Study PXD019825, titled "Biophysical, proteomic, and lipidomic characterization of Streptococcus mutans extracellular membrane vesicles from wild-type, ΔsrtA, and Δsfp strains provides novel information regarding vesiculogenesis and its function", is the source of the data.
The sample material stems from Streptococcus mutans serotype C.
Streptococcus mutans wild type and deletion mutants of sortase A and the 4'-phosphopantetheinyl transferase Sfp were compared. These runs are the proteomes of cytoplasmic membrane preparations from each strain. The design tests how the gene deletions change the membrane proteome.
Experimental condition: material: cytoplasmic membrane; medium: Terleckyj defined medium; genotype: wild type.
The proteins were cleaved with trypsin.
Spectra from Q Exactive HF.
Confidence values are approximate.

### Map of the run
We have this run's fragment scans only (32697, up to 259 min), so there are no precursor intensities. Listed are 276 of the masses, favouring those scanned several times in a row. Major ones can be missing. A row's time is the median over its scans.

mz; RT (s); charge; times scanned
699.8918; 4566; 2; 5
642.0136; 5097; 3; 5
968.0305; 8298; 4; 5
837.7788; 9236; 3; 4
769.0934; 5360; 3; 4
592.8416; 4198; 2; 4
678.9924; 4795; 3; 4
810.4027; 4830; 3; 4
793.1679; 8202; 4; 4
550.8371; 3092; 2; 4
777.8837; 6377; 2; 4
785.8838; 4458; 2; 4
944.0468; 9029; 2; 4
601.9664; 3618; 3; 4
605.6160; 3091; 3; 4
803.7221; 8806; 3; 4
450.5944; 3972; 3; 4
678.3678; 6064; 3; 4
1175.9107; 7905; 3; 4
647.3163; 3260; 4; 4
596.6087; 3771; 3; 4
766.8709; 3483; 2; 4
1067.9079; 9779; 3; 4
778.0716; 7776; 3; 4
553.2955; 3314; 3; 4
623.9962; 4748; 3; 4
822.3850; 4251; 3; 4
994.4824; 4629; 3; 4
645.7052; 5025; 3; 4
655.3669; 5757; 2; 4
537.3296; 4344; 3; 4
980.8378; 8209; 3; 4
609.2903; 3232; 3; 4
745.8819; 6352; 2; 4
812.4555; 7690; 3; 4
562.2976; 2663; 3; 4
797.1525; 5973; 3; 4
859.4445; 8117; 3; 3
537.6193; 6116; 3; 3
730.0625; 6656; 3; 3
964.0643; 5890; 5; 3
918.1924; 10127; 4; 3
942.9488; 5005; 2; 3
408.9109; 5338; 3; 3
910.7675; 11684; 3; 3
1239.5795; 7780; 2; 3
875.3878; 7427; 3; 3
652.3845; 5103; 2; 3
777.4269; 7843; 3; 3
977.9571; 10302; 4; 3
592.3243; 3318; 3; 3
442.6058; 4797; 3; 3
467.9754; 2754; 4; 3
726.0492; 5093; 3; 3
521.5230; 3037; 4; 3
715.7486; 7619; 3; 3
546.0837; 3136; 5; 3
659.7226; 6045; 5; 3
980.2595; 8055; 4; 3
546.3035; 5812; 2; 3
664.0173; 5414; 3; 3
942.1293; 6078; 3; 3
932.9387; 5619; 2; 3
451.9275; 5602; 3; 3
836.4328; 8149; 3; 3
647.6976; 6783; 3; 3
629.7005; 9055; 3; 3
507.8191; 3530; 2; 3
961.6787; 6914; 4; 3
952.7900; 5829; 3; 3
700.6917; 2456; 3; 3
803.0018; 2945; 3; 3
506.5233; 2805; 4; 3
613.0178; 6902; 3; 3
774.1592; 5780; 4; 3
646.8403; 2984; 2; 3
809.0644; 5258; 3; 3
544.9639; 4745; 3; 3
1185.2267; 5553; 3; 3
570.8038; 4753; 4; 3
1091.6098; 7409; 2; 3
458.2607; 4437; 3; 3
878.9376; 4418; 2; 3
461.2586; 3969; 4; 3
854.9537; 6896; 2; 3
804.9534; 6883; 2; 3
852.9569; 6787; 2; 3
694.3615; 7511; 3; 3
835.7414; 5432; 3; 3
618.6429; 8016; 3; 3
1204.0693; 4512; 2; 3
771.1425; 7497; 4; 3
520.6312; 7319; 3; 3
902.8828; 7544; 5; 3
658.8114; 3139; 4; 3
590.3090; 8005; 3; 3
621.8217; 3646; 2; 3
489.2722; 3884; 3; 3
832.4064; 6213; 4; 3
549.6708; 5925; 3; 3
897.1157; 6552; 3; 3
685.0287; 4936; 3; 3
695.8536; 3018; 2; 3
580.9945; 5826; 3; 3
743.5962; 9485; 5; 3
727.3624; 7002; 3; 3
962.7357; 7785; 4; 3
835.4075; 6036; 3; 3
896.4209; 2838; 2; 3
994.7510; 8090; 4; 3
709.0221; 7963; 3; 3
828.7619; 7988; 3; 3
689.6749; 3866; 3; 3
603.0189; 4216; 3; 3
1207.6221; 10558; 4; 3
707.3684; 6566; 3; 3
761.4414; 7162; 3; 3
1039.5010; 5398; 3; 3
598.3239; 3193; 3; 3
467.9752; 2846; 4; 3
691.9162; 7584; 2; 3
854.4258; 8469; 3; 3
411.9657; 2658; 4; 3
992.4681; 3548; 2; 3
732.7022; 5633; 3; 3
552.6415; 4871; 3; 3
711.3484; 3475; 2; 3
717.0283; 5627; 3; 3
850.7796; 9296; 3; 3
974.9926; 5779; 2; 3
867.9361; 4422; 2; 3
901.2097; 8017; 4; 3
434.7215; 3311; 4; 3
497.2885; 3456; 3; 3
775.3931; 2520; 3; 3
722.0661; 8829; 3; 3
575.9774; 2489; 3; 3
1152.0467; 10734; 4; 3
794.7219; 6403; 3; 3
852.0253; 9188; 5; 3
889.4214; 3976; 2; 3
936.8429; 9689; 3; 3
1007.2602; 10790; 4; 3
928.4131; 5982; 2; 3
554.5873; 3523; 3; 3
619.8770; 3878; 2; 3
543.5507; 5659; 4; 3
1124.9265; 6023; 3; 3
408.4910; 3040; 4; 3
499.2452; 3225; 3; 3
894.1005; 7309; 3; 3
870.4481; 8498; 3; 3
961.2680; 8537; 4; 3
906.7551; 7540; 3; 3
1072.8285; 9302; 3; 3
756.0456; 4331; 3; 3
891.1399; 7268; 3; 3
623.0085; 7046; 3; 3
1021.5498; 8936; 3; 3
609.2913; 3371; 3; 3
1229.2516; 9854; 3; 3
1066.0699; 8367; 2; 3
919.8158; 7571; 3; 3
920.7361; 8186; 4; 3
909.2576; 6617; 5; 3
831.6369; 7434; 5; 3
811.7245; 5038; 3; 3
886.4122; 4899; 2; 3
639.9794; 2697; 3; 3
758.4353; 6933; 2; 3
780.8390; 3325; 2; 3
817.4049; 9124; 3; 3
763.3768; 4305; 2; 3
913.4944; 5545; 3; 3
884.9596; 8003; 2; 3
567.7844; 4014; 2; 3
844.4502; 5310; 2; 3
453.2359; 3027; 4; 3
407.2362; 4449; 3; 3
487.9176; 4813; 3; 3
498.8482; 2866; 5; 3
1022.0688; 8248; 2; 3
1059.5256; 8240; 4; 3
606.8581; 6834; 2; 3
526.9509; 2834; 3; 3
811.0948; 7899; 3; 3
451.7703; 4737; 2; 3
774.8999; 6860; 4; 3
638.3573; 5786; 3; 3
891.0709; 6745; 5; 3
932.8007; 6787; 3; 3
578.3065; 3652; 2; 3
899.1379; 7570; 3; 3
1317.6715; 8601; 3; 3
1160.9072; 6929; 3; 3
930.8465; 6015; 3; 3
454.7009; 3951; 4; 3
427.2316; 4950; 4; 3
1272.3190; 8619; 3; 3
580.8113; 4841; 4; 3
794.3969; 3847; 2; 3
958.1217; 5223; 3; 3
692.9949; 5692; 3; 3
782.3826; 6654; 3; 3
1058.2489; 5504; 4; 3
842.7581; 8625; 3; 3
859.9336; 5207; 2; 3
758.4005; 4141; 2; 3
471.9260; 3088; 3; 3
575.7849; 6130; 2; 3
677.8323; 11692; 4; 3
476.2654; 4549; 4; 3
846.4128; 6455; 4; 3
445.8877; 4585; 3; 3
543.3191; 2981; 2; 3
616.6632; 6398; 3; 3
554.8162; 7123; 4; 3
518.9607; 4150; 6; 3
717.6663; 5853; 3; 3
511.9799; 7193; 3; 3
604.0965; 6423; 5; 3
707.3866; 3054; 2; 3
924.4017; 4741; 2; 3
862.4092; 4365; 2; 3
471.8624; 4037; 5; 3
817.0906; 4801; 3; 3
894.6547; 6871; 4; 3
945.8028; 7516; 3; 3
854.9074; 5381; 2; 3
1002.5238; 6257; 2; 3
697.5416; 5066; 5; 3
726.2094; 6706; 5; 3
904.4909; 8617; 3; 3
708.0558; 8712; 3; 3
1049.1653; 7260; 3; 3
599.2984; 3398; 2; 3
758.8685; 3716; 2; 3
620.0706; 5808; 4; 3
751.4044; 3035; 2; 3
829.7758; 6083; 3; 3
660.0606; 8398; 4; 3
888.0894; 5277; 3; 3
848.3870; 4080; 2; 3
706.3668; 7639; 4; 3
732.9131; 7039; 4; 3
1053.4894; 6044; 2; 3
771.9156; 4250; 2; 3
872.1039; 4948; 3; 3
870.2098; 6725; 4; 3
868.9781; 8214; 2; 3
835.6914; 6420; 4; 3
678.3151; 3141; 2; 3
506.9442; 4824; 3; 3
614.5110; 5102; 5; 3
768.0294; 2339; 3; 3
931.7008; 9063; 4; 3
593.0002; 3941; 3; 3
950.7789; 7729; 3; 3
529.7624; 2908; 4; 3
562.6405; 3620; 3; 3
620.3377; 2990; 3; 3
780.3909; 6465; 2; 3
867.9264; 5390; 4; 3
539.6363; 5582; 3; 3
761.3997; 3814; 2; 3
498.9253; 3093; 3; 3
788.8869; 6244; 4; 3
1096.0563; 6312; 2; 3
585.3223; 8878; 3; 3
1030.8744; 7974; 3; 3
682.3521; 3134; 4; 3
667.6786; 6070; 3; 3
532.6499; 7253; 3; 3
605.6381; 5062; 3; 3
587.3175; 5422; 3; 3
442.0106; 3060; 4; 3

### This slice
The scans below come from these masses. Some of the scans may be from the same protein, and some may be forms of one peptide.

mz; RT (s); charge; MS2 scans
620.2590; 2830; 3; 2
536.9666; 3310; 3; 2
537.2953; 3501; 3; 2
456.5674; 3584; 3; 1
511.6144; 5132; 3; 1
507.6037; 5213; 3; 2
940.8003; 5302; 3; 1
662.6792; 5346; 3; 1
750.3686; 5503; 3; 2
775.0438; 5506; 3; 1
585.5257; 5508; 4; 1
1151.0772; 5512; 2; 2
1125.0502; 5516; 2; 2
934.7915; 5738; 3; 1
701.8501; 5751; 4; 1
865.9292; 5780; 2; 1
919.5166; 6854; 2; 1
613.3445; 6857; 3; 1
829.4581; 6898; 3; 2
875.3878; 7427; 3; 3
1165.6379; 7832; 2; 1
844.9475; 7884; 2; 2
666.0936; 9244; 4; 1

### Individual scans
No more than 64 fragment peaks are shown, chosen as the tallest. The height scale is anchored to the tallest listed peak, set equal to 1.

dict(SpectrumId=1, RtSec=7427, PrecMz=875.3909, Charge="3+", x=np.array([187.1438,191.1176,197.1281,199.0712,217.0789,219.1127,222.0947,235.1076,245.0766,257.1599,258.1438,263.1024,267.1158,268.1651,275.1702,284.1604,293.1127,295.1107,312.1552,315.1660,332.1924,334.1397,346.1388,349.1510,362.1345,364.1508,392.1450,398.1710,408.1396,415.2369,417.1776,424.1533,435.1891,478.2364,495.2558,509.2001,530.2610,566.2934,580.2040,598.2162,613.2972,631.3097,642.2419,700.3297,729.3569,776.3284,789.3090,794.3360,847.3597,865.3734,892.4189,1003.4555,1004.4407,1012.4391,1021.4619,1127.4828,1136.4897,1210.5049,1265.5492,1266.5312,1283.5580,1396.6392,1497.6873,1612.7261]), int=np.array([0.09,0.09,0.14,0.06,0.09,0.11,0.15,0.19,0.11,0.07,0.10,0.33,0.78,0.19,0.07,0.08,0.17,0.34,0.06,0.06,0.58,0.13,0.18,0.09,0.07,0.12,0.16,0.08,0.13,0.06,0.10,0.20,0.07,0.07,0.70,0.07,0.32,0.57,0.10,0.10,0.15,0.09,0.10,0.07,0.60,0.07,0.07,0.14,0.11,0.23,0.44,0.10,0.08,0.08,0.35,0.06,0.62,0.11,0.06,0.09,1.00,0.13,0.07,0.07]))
Proposed peptide: MYESSPVAFDTIFDEYYAYGQK (high, 99%)
Source protein: Adenylosuccinate synthetase (purA, Q8DW14)
Marked peaks:
191.12 → internal AF-CO
197.13 → internal PV
219.11 → internal AF
235.11 → internal YA
245.08 → internal DE
257.16 → y2-H2O
258.14 → y2-NH3
263.10 → internal FD
267.12 → a2
268.17 → internal PVA
275.17 → y2
284.16 → internal SPV
293.11 → internal YE
295.11 → b2
315.17 → y3-NH3
332.19 → y3
334.14 → internal AFD
346.14 → internal FDT-H2O
349.15 → internal YGQ
364.15 → internal FDT
392.15 → internal FDE
398.17 → internal YYA
408.14 → internal DEY
415.24 → internal PVAF
424.15 → b3
435.19 → internal AFDT
495.26 → y4
530.26 → internal PVAFD
566.29 → y5
580.20 → b5-H2O
598.22 → b5
631.31 → internal PVAFDT
729.36 → y6
776.33 → b7-H2O
794.34 → b7
847.36 → b8-H2O
865.37 → b8
892.42 → y7
1003.46 → y8-H2O
1004.44 → y8-NH3
1012.44 → b9
1021.46 → y8
1136.49 → y9
1210.50 → b11-H2O
1265.55 → y10-H2O
1266.53 → y10-NH3
1283.56 → y10
1396.64 → y11
1497.69 → y12
1612.73 → y13

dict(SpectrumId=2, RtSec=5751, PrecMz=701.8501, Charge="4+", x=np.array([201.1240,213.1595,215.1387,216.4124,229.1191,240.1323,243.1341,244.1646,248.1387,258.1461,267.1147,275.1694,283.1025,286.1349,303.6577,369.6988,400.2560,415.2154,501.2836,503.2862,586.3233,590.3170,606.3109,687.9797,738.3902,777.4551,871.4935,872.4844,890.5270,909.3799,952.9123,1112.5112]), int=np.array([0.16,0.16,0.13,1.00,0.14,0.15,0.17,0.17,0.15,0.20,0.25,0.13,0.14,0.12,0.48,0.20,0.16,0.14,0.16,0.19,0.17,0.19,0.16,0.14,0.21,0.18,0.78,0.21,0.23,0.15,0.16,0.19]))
Proposed peptide: QFLGNMDKPDVDSIDGLSPAISIDQK with an M+1 precursor (low, 50%); else QFLGN[+0.9840]MDKPDVDSIDGLSPAISIDQK (very low, 5%)
The 1 Da shift has two readings: isotope or deamidation.
Source protein: UvrABC system protein A (uvrA, P72481), if the peptide is right
Marked peaks for the first candidate:
248.14 → a2
258.15 → y2-NH3
275.17 → y2
415.22 → internal VDSI
503.29 → y4
590.32 → y5
871.49 → y8

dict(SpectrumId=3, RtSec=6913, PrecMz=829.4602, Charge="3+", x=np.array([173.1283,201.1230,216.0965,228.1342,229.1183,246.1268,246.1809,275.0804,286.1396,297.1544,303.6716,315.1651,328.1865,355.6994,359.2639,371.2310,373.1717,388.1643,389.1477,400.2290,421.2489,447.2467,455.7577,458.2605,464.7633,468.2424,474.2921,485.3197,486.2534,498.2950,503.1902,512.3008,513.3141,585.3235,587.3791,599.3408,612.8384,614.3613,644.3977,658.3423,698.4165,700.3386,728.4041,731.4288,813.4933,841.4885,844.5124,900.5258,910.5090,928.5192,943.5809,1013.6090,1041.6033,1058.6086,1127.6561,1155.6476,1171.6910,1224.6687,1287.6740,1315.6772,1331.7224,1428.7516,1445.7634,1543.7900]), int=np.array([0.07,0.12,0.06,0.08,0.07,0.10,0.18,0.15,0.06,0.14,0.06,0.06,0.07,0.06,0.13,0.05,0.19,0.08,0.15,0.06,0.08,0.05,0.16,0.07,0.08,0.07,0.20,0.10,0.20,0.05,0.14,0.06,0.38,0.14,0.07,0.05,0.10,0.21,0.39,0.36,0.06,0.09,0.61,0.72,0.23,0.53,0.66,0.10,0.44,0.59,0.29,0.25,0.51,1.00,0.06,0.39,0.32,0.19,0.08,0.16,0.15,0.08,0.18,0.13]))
Proposed peptide: RVSGITNLSLNC[+57.0215]IDVLSGLDIVK (high, 99%)
Source protein: Adenylosuccinate synthetase (purA, Q8DW14)
Marked peaks:
173.13 → internal LS-CO
201.12 → internal LS
216.10 → internal TN
228.13 → internal NL
229.12 → internal ID
246.18 → y2
275.08 → internal NC[+57.0215]
286.14 → internal GLD
297.15 → internal NLS-H2O
315.17 → internal NLS
328.19 → internal IDV
355.70 → b7-H2O^2
359.26 → y3
371.23 → internal LSGL
373.17 → internal SGLD
388.16 → internal LNC[+57.0215]
389.15 → internal C[+57.0215]ID
400.23 → b4
421.25 → b8^2
455.76 → b9-H2O^2
464.76 → b9^2
474.29 → y4
485.32 → a5
503.19 → internal NC[+57.0215]ID
512.30 → b10-H2O^2
513.31 → b5
587.38 → y5
614.36 → b6
644.40 → y6
658.34 → b12^2
728.40 → b7
731.43 → y7
813.49 → a8
841.49 → b8
844.51 → y8
900.53 → a9
910.51 → b9-H2O
928.52 → b9
943.58 → y9
1013.61 → a10
1041.60 → b10
1058.61 → y10
1127.66 → a11
1155.65 → b11
1171.69 → y11
1287.67 → a12
1315.68 → b12
1331.72 → y12
1428.75 → b13
1445.76 → y13
1543.79 → b14

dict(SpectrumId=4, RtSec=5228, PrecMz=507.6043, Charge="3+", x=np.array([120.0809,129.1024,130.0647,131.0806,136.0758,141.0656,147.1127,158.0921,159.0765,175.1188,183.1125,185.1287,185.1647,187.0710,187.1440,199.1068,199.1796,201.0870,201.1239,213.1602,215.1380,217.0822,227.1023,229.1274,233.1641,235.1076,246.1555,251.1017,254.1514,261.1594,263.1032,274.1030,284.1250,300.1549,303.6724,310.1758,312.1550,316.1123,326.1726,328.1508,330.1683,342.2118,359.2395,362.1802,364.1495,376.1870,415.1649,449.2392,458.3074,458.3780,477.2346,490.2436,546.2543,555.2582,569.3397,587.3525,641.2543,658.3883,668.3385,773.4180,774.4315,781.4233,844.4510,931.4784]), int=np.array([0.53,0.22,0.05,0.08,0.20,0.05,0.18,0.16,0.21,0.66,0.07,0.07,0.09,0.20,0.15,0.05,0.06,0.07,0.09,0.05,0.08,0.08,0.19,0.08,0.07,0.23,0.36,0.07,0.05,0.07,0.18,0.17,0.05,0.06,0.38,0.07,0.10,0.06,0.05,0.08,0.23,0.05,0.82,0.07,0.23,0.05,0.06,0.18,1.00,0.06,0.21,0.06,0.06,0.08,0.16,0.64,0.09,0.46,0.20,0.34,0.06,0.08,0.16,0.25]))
Proposed peptide: ITDFLSADAEVIAR (high, 99%)
Source protein: Adenylosuccinate synthetase (purA, Q8DW14)
Marked peaks:
120.08 → imm(F)
131.08 → internal SA-CO
141.07 → internal SA-H2O
158.09 → y1-NH3
159.08 → internal SA
175.12 → y1
183.11 → internal LS-H2O
185.13 → internal IA
185.16 → internal VI-CO
187.07 → internal AD
187.14 → a2
201.09 → internal AE
201.12 → internal LS
213.16 → internal VI
215.14 → b2
217.08 → internal TD
229.13 → y2-NH3
233.16 → internal FL-CO
235.11 → internal DF-CO
246.16 → y2
261.16 → internal FL
263.10 → internal DF
274.10 → internal SAD
300.15 → internal AEV
312.16 → b3-H2O
316.11 → internal DAE
330.17 → b3
342.21 → y3-NH3
359.24 → y3
364.15 → internal TDF
376.19 → internal DFL
449.24 → a4
458.31 → y4
477.23 → b4
569.34 → y5-H2O
587.35 → y5
658.39 → y6
773.42 → y7
844.45 → y8
931.48 → y9

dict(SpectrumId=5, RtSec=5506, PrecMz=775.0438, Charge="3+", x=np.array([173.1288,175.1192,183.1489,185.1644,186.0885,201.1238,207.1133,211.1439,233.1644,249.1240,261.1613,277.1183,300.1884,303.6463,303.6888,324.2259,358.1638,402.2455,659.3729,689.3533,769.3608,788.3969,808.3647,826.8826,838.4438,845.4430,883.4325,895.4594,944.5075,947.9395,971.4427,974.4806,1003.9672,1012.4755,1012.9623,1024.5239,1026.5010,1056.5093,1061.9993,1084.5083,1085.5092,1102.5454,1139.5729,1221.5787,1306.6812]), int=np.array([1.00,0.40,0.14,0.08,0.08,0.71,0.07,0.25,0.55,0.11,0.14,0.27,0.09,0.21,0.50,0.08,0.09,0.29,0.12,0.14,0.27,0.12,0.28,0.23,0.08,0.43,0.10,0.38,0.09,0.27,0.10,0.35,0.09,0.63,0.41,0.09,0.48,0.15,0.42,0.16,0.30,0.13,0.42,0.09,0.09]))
Proposed peptide: SLVEELDYLHQEGVATDNLR and a sodium ion in place of a proton (+21.982 Da), position not fixed by the fragments (fairly high, 90%)
Source protein: Adenylosuccinate synthetase (purA, Q8DW14)
Marked peaks:
173.13 → a2
175.12 → y1
201.12 → b2
300.19 → b3
402.25 → y3
689.35 → y6
769.36 → p-NH3^3
808.36 → b7
826.88 → y14^2
845.44 → y8
883.43 → y15^2
947.94 → y16^2
971.44 → b8
974.48 → y9
1003.97 → y17-NH3^2
1012.48 → y17^2
1062.00 → y18^2
1084.51 → b9
1085.51 → y10-NH3
1102.55 → y10
1221.58 → b10

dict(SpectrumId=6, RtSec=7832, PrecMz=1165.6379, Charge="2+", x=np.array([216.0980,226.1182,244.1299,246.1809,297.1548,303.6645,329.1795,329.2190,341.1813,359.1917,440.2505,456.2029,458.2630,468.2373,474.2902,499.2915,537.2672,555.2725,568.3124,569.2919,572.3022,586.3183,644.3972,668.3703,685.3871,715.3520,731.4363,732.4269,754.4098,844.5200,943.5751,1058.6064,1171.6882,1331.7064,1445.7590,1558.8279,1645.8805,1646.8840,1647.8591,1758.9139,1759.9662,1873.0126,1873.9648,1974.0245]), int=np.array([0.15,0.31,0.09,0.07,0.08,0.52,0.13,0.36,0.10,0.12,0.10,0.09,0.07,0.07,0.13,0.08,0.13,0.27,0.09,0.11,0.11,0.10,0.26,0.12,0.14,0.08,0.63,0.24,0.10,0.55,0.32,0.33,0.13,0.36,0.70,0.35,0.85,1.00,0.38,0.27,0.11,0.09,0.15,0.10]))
Relative to scan 3, this peptide measures about 156.10 Da lighter. The peaks in common include scan 3's y6, y7, y8, y9, y10, y11, y12 and y13. Shifted by that mass: scan 3's b4 to 244.13 (b3 here), b6 to 458.26 (b5 here), b7 to 572.30 (b6 here), b8 to 685.39 (b7 here).
Proposed peptide: VSGITNLSLNC[+57.0215]IDVLSGLDIVK (high, 99%)
Source protein: Adenylosuccinate synthetase (purA, Q8DW14)
Marked peaks:
216.10 → internal TN
226.12 → b3-H2O
244.13 → b3
246.18 → y2
329.18 → internal ITN
359.19 → internal SGIT
440.25 → b5-H2O
458.26 → b5
474.29 → y4
555.27 → b6-NH3
572.30 → b6
644.40 → y6
668.37 → b7-NH3
685.39 → b7
731.44 → y7
754.41 → b8-H2O
844.52 → y8
943.58 → y9
1058.61 → y10
1171.69 → y11
1331.71 → y12
1445.76 → y13
1558.83 → y14
1645.88 → y15
1646.88 → y15 13C
1873.01 → y17
1974.02 → y18

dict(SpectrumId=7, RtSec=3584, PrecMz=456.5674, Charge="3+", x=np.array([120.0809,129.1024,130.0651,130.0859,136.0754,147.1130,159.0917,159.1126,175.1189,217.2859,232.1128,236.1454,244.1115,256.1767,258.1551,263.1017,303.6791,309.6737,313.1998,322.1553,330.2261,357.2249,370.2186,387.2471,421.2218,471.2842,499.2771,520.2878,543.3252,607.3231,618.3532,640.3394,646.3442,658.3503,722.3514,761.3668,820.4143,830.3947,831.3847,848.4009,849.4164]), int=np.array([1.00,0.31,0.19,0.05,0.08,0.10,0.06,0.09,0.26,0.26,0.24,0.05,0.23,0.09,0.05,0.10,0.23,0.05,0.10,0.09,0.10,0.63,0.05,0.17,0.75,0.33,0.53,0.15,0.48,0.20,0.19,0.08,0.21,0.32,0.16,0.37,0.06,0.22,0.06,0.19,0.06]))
Proposed peptide: RVGWFDSVVM[+15.9949]R (high, 99%)
Source protein: Adenylosuccinate synthetase (purA, Q8DW14)
Marked peaks:
120.08 → b2-NH3^2
159.09 → imm(W)
175.12 → y1
256.18 → b2
258.16 → y2-CH4SO
263.10 → internal FD
313.20 → b3
322.16 → y2
357.22 → y3-CH4SO
421.22 → y3
471.28 → a4
499.28 → b4
520.29 → y4
543.33 → y5-CH4SO
607.32 → y5
618.35 → a5
646.34 → b5
658.35 → y6-CH4SO
722.35 → y6
761.37 → b6
820.41 → a7
830.39 → b7-H2O
831.38 → b7-NH3
848.40 → b7

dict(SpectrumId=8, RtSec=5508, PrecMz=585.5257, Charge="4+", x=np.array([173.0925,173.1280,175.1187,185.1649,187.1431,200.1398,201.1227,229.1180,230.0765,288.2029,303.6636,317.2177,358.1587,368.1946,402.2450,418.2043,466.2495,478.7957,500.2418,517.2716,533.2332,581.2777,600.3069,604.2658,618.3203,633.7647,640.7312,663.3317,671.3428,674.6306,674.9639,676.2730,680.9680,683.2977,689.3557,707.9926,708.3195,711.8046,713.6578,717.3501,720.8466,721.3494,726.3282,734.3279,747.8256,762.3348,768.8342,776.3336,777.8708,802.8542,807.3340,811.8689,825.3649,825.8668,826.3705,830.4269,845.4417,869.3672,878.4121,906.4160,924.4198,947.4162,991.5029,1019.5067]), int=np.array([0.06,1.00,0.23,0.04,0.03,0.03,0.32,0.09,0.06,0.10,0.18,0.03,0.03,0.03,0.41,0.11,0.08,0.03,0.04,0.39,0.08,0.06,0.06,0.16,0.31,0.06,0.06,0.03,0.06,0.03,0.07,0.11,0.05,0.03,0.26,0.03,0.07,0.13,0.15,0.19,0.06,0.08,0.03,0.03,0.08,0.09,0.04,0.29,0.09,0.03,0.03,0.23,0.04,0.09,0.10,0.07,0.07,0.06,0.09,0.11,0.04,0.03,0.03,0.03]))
Relative to scan 5, this peptide measures about 15.96 Da heavier. Recurring here: scan 5's b2, y1, y3, y6 and y8.
Proposed peptide: SLVEELDYLHQEGVATDNLR, carrying a calcium ion in place of two protons (+37.947 Da) at an undetermined site (fairly high, 90%)
Source protein: Adenylosuccinate synthetase (purA, Q8DW14)
Marked peaks:
173.09 → internal AT
173.13 → a2
175.12 → y1
201.12 → b2
229.12 → internal VE
230.08 → internal DN
288.20 → y2
358.16 → internal VEE
402.25 → y3
500.24 → y4-NH3
517.27 → y4
618.32 → y5
671.34 → y6-H2O
689.36 → y6
713.66 → y18^3
747.83 → b12^2
768.83 → y13-NH3^2
776.33 → b13^2
825.87 → b14^2
826.37 → b14^2 13C
845.44 → y8
947.42 → y16-NH3^2

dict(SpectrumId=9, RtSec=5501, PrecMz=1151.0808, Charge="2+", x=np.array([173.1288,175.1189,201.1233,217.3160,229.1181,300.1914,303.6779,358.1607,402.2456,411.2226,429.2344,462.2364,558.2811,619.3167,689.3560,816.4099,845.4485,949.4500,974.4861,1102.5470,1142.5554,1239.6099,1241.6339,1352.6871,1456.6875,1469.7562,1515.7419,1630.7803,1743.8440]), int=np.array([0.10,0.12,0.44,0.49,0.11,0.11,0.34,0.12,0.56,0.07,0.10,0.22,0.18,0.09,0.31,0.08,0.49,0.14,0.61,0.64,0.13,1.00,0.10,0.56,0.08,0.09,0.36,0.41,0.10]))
Relative to scan 5, this peptide measures about 21.96 Da lighter. Shared peaks include scan 5's b2, b3, y1, y3, y6, y8, y9 and y10.
Proposed peptide: SLVEELDYLHQEGVATDNLR (fairly high, 90%)
Source protein: Adenylosuccinate synthetase (purA, Q8DW14)
Marked peaks:
173.13 → a2
175.12 → y1
201.12 → b2
229.12 → internal VE
300.19 → b3
358.16 → internal VEE
402.25 → y3
411.22 → b4-H2O
429.23 → b4
558.28 → b5
689.36 → y6
845.45 → y8
949.45 → b8
974.49 → y9
1102.55 → y10
1142.56 → p-NH3^2
1239.61 → y11
1352.69 → y12
1456.69 → b12
1515.74 → y13
1630.78 → y14

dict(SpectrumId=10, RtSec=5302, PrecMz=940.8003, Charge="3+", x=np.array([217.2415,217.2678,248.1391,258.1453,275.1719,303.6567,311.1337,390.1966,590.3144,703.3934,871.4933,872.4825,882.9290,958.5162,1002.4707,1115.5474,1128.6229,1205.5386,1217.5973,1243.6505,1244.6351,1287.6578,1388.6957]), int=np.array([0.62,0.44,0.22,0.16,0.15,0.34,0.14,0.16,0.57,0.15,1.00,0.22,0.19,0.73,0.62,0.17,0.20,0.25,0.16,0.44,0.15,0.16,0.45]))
Proposed peptide: QFLGNM[+15.9949]DKPDVDSIDGLSPAISIDQK with an M+1 precursor (fairly high, 85%)
Source protein: UvrABC system protein A (uvrA, P72481)
Marked peaks:
248.14 → a2
258.15 → y2-NH3
275.17 → y2
390.20 → y3
590.31 → y5
703.39 → y6
871.49 → y8
958.52 → y9
1115.55 → b21^2
1128.62 → y11
1243.65 → y12

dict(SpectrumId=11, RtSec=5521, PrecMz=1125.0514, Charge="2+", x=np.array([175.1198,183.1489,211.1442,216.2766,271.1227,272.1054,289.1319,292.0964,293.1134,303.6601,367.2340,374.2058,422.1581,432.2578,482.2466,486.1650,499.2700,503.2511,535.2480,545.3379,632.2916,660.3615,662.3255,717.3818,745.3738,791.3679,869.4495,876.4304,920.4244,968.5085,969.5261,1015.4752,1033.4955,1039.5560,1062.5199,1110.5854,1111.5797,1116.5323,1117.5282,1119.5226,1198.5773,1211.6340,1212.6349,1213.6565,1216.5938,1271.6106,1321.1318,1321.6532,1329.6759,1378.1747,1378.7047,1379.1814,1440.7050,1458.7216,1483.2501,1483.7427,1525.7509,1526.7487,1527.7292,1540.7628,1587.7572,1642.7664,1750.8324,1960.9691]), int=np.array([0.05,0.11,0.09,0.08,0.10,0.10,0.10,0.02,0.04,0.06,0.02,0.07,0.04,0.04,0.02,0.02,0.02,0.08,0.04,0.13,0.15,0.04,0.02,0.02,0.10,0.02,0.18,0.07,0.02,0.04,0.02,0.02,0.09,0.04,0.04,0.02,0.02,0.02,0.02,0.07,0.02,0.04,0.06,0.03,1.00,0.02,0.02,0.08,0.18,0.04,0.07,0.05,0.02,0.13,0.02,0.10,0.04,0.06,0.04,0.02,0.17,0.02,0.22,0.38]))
Proposed peptide: C[+57.0215]KPIYEELPGWSEDITGVR (high, 99%)
Source protein: Adenylosuccinate synthetase (purA, Q8DW14)
Marked peaks:
175.12 → y1
183.15 → internal PI-CO
211.14 → internal PI
271.12 → b2-H2O
272.11 → b2-NH3
289.13 → b2
293.11 → internal YE
374.21 → internal PIY
422.16 → internal YEE
432.26 → y4
482.25 → b4-NH3
499.27 → b4
503.25 → internal PIYE
545.34 → y5
632.29 → internal PIYEE
660.36 → y6
662.33 → b5
745.37 → internal PIYEEL
791.37 → b6
876.43 → y8
920.42 → b7
1015.48 → b8-H2O
1033.50 → b8
1062.52 → y9
1116.53 → p-NH3^2
1119.52 → y10
1198.58 → y11-H2O
1216.59 → y11
1329.68 → y12
1440.71 → y13-H2O
1458.72 → y13
1587.76 → y14
1750.83 → y15
1960.97 → y17

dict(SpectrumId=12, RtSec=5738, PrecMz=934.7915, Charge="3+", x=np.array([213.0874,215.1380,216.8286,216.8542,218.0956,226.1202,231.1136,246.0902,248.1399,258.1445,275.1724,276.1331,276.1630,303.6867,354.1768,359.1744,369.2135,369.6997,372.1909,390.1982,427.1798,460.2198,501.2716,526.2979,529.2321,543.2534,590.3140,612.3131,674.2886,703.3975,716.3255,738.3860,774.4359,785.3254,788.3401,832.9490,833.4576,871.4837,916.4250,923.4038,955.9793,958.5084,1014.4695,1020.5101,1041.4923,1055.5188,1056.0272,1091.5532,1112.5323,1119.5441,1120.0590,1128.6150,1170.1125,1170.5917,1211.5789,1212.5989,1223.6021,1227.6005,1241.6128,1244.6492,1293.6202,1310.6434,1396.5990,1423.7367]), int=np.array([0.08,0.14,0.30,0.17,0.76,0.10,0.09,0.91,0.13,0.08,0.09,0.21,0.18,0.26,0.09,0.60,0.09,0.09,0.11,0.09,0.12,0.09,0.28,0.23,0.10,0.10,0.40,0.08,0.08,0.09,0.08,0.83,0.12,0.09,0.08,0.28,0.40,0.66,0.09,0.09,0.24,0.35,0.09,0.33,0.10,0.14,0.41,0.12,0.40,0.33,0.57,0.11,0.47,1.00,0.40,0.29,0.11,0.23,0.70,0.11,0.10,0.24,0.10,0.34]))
Proposed peptide: [-17.0265]-QFLGNM[+15.9949]DKPDVDSIDGLSPAISIDQK (fairly high, 90%)
Source protein: UvrABC system protein A (uvrA, P72481)
Marked peaks:
231.11 → a2
258.14 → y2-NH3
275.17 → y2
354.18 → b3-H2O
372.19 → b3
390.20 → y3
543.25 → b5
590.31 → y5
703.40 → y6
774.44 → y7
871.48 → y8
958.51 → y9
1041.49 → b20-H2O^2
1128.62 → y11

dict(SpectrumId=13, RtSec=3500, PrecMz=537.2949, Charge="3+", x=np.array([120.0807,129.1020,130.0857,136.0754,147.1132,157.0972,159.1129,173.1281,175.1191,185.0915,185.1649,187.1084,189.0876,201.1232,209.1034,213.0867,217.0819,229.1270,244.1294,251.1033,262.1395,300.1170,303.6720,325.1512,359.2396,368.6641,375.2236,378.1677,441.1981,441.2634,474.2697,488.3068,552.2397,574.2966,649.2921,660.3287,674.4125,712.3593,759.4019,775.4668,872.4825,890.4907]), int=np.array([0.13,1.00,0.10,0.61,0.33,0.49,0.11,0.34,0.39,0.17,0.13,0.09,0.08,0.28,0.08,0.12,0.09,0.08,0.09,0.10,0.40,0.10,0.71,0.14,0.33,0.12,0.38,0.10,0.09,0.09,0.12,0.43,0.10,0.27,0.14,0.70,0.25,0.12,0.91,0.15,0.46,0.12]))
Proposed peptide: IKDYVTDTSVILN[+0.9840]K (high, 99%)
Source protein: Adenylosuccinate synthetase (purA, Q8DW14)
Marked peaks:
129.10 → y1-H2O
130.09 → y1-NH3
136.08 → imm(Y)
147.11 → y1
244.13 → y2-H2O
262.14 → y2
375.22 → y3
378.17 → internal DYV
488.31 → y4
674.41 → y6
775.47 → y7
872.48 → y8-H2O
890.49 → y8

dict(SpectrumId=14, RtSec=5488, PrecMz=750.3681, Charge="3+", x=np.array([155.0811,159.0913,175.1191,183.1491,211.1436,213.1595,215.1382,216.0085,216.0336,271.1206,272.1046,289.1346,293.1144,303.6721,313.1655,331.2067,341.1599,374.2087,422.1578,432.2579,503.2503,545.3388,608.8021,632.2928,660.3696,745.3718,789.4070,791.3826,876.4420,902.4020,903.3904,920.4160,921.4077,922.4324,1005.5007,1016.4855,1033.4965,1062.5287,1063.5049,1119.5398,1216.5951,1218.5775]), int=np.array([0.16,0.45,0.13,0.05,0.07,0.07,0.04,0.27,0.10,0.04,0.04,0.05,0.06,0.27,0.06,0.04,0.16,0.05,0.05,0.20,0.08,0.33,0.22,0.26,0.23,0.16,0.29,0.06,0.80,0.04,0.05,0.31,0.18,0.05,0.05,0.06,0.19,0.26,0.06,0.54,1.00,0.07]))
The same neutral mass as scan 11, in a different charge state. Shared peaks include scan 11's y1, y4, y5, y6, y8, y9, y10 and y11.
Proposed peptide: C[+57.0215]KPIYEELPGWSEDITGVR (high, 99%)
Source protein: Adenylosuccinate synthetase (purA, Q8DW14)
Marked peaks:
155.08 → internal PG
159.09 → imm(W)
175.12 → y1
183.15 → internal PI-CO
211.14 → internal PI
215.14 → internal IT
271.12 → b2-H2O
272.10 → b2-NH3
289.13 → b2
293.11 → internal YE
331.21 → y3
341.16 → internal PGW
374.21 → internal PIY
422.16 → internal YEE
432.26 → y4
503.25 → internal PIYE
545.34 → y5
608.80 → y11^2
632.29 → internal PIYEE
660.37 → y6
745.37 → internal PIYEEL
789.41 → y7
791.38 → b6
876.44 → y8
902.40 → b7-H2O
903.39 → b7-NH3
920.42 → b7
1005.50 → a8
1016.49 → b8-NH3
1033.50 → b8
1062.53 → y9
1119.54 → y10
1216.60 → y11

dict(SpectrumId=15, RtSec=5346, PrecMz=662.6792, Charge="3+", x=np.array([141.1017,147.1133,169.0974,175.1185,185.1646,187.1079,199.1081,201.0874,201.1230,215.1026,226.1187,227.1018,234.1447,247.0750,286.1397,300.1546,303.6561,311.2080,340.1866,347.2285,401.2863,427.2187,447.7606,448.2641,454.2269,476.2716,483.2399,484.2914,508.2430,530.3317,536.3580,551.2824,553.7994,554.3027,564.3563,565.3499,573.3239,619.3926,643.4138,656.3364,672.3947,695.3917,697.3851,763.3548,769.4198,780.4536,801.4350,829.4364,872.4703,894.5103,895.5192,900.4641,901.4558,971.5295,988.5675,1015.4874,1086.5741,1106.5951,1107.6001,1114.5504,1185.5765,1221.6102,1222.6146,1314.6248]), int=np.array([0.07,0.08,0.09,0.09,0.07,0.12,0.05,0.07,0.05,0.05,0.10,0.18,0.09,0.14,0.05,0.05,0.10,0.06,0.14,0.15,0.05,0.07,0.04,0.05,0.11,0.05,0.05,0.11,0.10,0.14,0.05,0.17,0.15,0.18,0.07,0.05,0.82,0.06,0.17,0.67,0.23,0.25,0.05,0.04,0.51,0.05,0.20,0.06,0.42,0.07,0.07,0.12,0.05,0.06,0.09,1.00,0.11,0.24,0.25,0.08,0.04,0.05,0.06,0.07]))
Proposed peptide: VRIDGDIMDVAEVPELSK (high, 99%)
Source protein: UvrABC system protein A (uvrA, P72481)
Marked peaks:
147.11 → y1
187.11 → internal DV-CO
199.11 → internal PE-CO
201.09 → internal AE
201.12 → internal LS
215.10 → internal DV
227.10 → internal PE
234.14 → y2
247.08 → internal MD
286.14 → internal IDG
300.15 → internal VAE
340.19 → internal PEL
347.23 → y3
427.22 → internal PELS
476.27 → y4
484.29 → b4
508.24 → b9^2
573.32 → y5
656.34 → b6
672.39 → y6
769.42 → b7
801.44 → y7
872.47 → y8
900.46 → b8
971.53 → y9
1015.49 → b9
1086.57 → y10
1114.55 → b10
1185.58 → b11
1314.62 → b12
Looks chimeric with: LVLTHMPPVPPAGIDPDNHLEILR [z=4] - y1 175.12, y3 401.29, y4 530.33, y5 643.41, b6 695.39, y7 894.51, b9 988.57, y9 1106.60

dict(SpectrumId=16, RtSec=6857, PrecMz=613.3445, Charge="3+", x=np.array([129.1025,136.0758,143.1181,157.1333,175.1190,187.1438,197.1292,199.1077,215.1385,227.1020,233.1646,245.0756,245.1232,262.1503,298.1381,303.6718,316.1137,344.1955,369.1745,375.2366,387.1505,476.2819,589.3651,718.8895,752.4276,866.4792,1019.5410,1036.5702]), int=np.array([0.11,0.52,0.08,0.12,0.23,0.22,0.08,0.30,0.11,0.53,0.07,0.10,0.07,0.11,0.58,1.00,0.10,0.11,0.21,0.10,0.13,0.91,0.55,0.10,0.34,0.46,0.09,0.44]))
Proposed peptide: LTFLNNVGLNYLTLSR (high, 99%)
Source protein: UvrABC system protein A (uvrA, P72481)
Marked peaks:
136.08 → imm(Y)
175.12 → y1
187.14 → a2
197.13 → b2-H2O
215.14 → b2
245.12 → y2-NH3
262.15 → y2
344.20 → b3-H2O
375.24 → y3
476.28 → y4
589.37 → y5
752.43 → y6
866.48 → y7
1019.54 → y9-NH3
1036.57 → y9

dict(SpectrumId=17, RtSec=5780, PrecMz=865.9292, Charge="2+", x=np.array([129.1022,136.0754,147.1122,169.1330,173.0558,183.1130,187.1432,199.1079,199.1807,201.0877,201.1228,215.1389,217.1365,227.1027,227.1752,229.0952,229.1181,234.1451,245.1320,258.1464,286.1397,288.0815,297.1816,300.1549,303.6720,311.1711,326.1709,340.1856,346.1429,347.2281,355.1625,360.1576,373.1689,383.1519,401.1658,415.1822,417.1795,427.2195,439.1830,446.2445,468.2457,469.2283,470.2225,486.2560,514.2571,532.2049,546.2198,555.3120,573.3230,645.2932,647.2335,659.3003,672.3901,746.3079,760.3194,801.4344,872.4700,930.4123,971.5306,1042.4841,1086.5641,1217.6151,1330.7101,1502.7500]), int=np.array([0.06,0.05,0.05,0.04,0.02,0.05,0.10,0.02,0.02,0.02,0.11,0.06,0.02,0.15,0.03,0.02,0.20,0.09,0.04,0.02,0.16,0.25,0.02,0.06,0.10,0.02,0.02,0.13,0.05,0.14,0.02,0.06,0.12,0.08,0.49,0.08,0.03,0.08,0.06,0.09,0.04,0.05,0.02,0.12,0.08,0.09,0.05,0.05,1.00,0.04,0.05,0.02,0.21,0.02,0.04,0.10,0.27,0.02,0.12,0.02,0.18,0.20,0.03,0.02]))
Relative to scan 15, the neutral mass is about 255.17 Da lighter. Recurring here: scan 15's y2, y3, y5, y6, y7, y8, y9 and y10. Shifted by that mass: that scan's b4 to 229.12 (b2 here), b6 to 401.17 (b4 here), b7 to 514.26 (b5 here), b8 to 645.29 (b6 here), b9 to 760.32 (b7 here).
Proposed peptide: IDGDIMDVAEVPELSK (high, 99%)
Source protein: UvrABC system protein A (uvrA, P72481)
Marked peaks:
129.10 → y1-H2O
147.11 → y1
173.06 → internal DG
199.11 → internal PE-CO
201.09 → internal AE
201.12 → a2
217.14 → internal IM-CO
227.10 → internal PE
229.12 → b2
234.15 → y2
245.13 → internal IM
258.15 → a3
286.14 → b3
288.08 → internal DGD
300.15 → internal VAE
326.17 → internal EVP
340.19 → internal PEL
346.14 → internal MDV
347.23 → y3
360.16 → internal DIM
373.17 → a4
383.15 → b4-H2O
401.17 → b4
415.18 → internal DVAE
417.18 → internal GDIM
427.22 → internal PELS
486.26 → a5
514.26 → b5
555.31 → y5-H2O
573.32 → y5
645.29 → b6
672.39 → y6
760.32 → b7
801.43 → y7
872.47 → y8
930.41 → b9
971.53 → y9
1086.56 → y10
1217.62 → y11
1330.71 → y12
1502.75 → y14

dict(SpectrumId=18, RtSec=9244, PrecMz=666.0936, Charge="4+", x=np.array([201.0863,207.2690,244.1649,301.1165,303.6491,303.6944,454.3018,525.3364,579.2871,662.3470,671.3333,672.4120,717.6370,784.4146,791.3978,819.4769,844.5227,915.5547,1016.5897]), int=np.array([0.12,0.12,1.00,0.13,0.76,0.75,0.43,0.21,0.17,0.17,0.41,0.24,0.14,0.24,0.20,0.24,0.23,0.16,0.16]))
Proposed peptide: DKNIAEILNMTVNDAAEFFAPIPK (fairly high, 90%)
Source protein: UvrABC system protein A (uvrA, P72481)
Marked peaks:
201.09 → internal AE
244.16 → y2
454.30 → y4
525.34 → y5
671.33 → b6
672.41 → y6
784.41 → b7
819.48 → y7

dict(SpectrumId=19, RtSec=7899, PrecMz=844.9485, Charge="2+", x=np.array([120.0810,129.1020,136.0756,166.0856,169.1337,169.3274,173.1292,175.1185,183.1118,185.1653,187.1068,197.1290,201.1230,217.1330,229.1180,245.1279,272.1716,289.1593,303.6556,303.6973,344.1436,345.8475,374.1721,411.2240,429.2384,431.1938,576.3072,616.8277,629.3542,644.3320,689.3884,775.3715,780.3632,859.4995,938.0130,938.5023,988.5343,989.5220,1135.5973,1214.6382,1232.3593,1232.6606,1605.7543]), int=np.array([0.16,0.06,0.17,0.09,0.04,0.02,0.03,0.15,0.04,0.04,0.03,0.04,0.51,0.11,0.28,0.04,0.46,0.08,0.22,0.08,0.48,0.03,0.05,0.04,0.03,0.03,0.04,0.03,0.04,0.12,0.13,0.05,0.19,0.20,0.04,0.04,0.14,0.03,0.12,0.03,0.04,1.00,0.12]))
Proposed peptide: DIDIPFEGIISNISR (high, 99%)
Source protein: UvrABC system protein A (uvrA, P72481)
Marked peaks:
120.08 → imm(F)
175.12 → y1
201.12 → a2
229.12 → b2
245.13 → y2-NH3
344.14 → b3
374.17 → internal PFE
431.19 → internal PFEG
576.31 → y5
616.83 → y11^2
689.39 → y6
859.50 → y8
988.53 → y9
1135.60 → y10
1214.64 → y11-H2O
1232.66 → y11

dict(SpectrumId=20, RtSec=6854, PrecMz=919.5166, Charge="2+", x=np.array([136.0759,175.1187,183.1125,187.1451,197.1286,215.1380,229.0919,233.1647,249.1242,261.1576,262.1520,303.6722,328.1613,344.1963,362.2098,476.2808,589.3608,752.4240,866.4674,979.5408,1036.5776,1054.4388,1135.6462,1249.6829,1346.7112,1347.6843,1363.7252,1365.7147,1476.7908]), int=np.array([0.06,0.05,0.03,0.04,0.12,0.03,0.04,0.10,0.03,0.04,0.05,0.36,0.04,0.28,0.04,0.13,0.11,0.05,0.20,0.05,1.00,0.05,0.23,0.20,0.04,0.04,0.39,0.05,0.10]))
The same neutral mass as scan 16, at another charge and at about the same time. The peaks in common include that scan's b2, y1, y2, y4, y5, y6, y7 and y9.
Proposed peptide: LTFLNNVGLNYLTLSR (high, 99%)
Source protein: UvrABC system protein A (uvrA, P72481)
Marked peaks:
136.08 → imm(Y)
175.12 → y1
187.15 → a2
197.13 → b2-H2O
215.14 → b2
229.09 → internal NN
233.16 → internal FL-CO
249.12 → internal TF
261.16 → internal FL
262.15 → y2
328.16 → internal NNV
344.20 → b3-H2O
362.21 → b3
476.28 → y4
589.36 → y5
752.42 → y6
866.47 → y7
979.54 → y8
1036.58 → y9
1135.65 → y10
1249.68 → y11
1346.71 → y12-NH3
1363.73 → y12
1476.79 → y13

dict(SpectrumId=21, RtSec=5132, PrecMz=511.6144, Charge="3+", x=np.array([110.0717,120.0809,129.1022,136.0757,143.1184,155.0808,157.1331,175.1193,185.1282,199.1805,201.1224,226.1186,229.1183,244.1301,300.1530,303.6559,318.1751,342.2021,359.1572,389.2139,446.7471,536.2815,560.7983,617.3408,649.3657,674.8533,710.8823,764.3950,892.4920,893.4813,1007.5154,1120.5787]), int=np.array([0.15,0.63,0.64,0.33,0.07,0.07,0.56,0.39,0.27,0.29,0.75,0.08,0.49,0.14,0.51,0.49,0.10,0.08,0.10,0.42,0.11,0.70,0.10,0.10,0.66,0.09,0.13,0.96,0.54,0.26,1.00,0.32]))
Proposed peptide: IADLLDKDIFAE[+14.0157]R (fairly high, 90%)
Source protein: Adenylosuccinate synthetase (purA, Q8DW14)
Marked peaks:
120.08 → imm(F)
157.13 → a2
175.12 → y1
185.13 → b2
201.12 → internal DL-CO
229.12 → internal DL
244.13 → internal DK
300.15 → b3
318.18 → y2
342.20 → internal DLL
359.16 → internal DKD
389.21 → y3
446.75 → y7^2
536.28 → y4
560.80 → y9^2
617.34 → y10^2
649.37 → y5
674.85 → y11^2
764.40 → y6
892.49 → y7
1007.52 → y8
1120.58 → y9

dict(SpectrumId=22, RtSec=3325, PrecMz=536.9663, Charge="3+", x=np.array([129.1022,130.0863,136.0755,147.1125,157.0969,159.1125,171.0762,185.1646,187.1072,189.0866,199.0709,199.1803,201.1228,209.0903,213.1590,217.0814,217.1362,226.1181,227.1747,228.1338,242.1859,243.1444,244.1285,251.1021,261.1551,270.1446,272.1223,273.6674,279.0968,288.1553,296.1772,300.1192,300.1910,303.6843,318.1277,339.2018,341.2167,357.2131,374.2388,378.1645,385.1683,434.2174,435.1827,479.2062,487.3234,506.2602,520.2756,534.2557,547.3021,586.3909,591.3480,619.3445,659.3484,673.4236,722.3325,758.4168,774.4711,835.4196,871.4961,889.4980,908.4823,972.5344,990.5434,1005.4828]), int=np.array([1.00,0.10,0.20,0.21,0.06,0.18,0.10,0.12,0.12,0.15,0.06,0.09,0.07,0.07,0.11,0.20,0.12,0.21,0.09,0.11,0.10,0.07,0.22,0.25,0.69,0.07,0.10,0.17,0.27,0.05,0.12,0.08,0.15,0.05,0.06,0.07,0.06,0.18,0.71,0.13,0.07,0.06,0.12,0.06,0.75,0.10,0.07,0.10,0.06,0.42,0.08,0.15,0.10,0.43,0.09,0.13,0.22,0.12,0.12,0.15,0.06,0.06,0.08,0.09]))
Relative to scan 13, this peptide measures about 0.99 Da lighter. Recurring here: scan 13's y1. Moved by the same mass: scan 13's y2 to 261.16, y3 to 374.24, y4 to 487.32, y6 to 673.42, y7 to 774.47.
Proposed peptide: IKDYVTDTSVILNK (high, 99%)
Source protein: Adenylosuccinate synthetase (purA, Q8DW14)
Marked peaks:
129.10 → y1-H2O
130.09 → y1-NH3
136.08 → imm(Y)
147.11 → y1
159.11 → internal SV-CO
171.08 → internal TS-H2O
185.16 → internal VI-CO
187.11 → internal SV
189.09 → internal TS
199.07 → internal TD-H2O
199.18 → internal IL-CO
201.12 → internal VT
213.16 → internal VI
217.08 → internal TD
227.17 → internal IL
228.13 → internal LN
242.19 → b2
243.14 → y2-H2O
244.13 → y2-NH3
251.10 → internal DY-CO
261.16 → y2
270.14 → internal TSV-H2O
279.10 → internal DY
288.16 → internal TSV
300.19 → internal SVI
318.13 → internal TDT
339.20 → b3-H2O
341.22 → internal ILN
357.21 → b3
374.24 → y3
378.16 → internal DYV
487.32 → y4
506.26 → internal KDYV
520.28 → b4
586.39 → y5
591.35 → a5
619.34 → b5
673.42 → y6
774.47 → y7
835.42 → b7
889.50 → y8
972.53 → y9-H2O
990.54 → y9
1005.48 → b9-H2O
Looks chimeric with: SPDLDAHLVGENIAR [z=3] - b3 300.12, y6 659.35, y7 758.42, y8 871.50

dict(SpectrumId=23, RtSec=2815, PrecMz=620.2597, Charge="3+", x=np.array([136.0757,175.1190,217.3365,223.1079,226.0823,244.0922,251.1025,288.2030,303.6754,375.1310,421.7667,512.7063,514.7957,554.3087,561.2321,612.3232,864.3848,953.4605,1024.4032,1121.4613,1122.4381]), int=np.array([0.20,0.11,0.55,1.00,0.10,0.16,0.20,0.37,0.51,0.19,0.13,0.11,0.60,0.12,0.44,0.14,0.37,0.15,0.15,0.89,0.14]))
Proposed peptide: SYMNELPC[+57.0215]ATC[+57.0215]HGYR (fairly high, 90%)
Source protein: UvrABC system protein A (uvrA, P72481)
Marked peaks:
136.08 → imm(Y)
175.12 → y1
223.11 → a2
226.08 → internal NE-H2O
244.09 → internal NE
251.10 → b2
375.13 → internal MNE
512.71 → y8^2
561.23 → y9^2
864.38 → y7
1024.40 → y8
1121.46 → y9

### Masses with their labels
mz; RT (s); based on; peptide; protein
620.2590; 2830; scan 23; SYMNELPC[+57.0215]ATC[+57.0215]HGYR; uvrA
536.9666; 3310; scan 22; IKDYVTDTSVILNK; purA
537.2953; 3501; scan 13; IKDYVTDTSVILN[+0.9840]K; purA
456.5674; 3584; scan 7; RVGWFDSVVM[+15.9949]R; purA
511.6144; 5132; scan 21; IADLLDKDIFAE[+14.0157]R; purA
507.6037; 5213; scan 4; ITDFLSADAEVIAR; purA
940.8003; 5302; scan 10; QFLGNM[+15.9949]DKPDVDSIDGLSPAISIDQK with an M+1 precursor; uvrA
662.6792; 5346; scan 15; VRIDGDIMDVAEVPELSK; uvrA
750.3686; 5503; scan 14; C[+57.0215]KPIYEELPGWSEDITGVR; purA
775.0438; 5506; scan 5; SLVEELDYLHQEGVATDNLR plus a sodium ion in place of a proton (+21.982 Da), site not determined; purA
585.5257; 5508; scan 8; SLVEELDYLHQEGVATDNLR plus a calcium ion in place of two protons (+37.947 Da), site not determined; purA
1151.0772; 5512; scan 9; SLVEELDYLHQEGVATDNLR; purA
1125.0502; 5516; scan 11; C[+57.0215]KPIYEELPGWSEDITGVR; purA
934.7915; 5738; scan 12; [-17.0265]-QFLGNM[+15.9949]DKPDVDSIDGLSPAISIDQK; uvrA
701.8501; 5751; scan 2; QFLGNMDKPDVDSIDGLSPAISIDQK with an M+1 precursor (uncertain); uvrA, if the peptide is right
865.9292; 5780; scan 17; IDGDIMDVAEVPELSK; uvrA
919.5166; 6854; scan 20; LTFLNNVGLNYLTLSR; uvrA
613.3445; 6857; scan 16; LTFLNNVGLNYLTLSR; uvrA
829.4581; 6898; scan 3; RVSGITNLSLNC[+57.0215]IDVLSGLDIVK; purA
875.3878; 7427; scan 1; MYESSPVAFDTIFDEYYAYGQK; purA
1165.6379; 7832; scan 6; VSGITNLSLNC[+57.0215]IDVLSGLDIVK; purA
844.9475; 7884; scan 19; DIDIPFEGIISNISR; uvrA
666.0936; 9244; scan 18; DKNIAEILNMTVNDAAEFFAPIPK; uvrA

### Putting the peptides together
- Scans 1, 3, 4, 5, 6, 7, 8, 9, 11, 13, 14, 21 and 22: 9 peptides of Adenylosuccinate synthetase (purA, Q8DW14). These scans cover residues 19-32, 78-97, 147-159, 174-209, 305-315, 319-341 and 366-384 of its 429 residues.
- Scans 10, 12, 15, 16, 17, 18, 19, 20 and 23: 7 peptides of UvrABC system protein A (uvrA, P72481). These scans cover residues 64-89, 178-195, 368-382, 398-412, 469-484 and 782-805 of its 943 residues. Scan 2 may belong here too.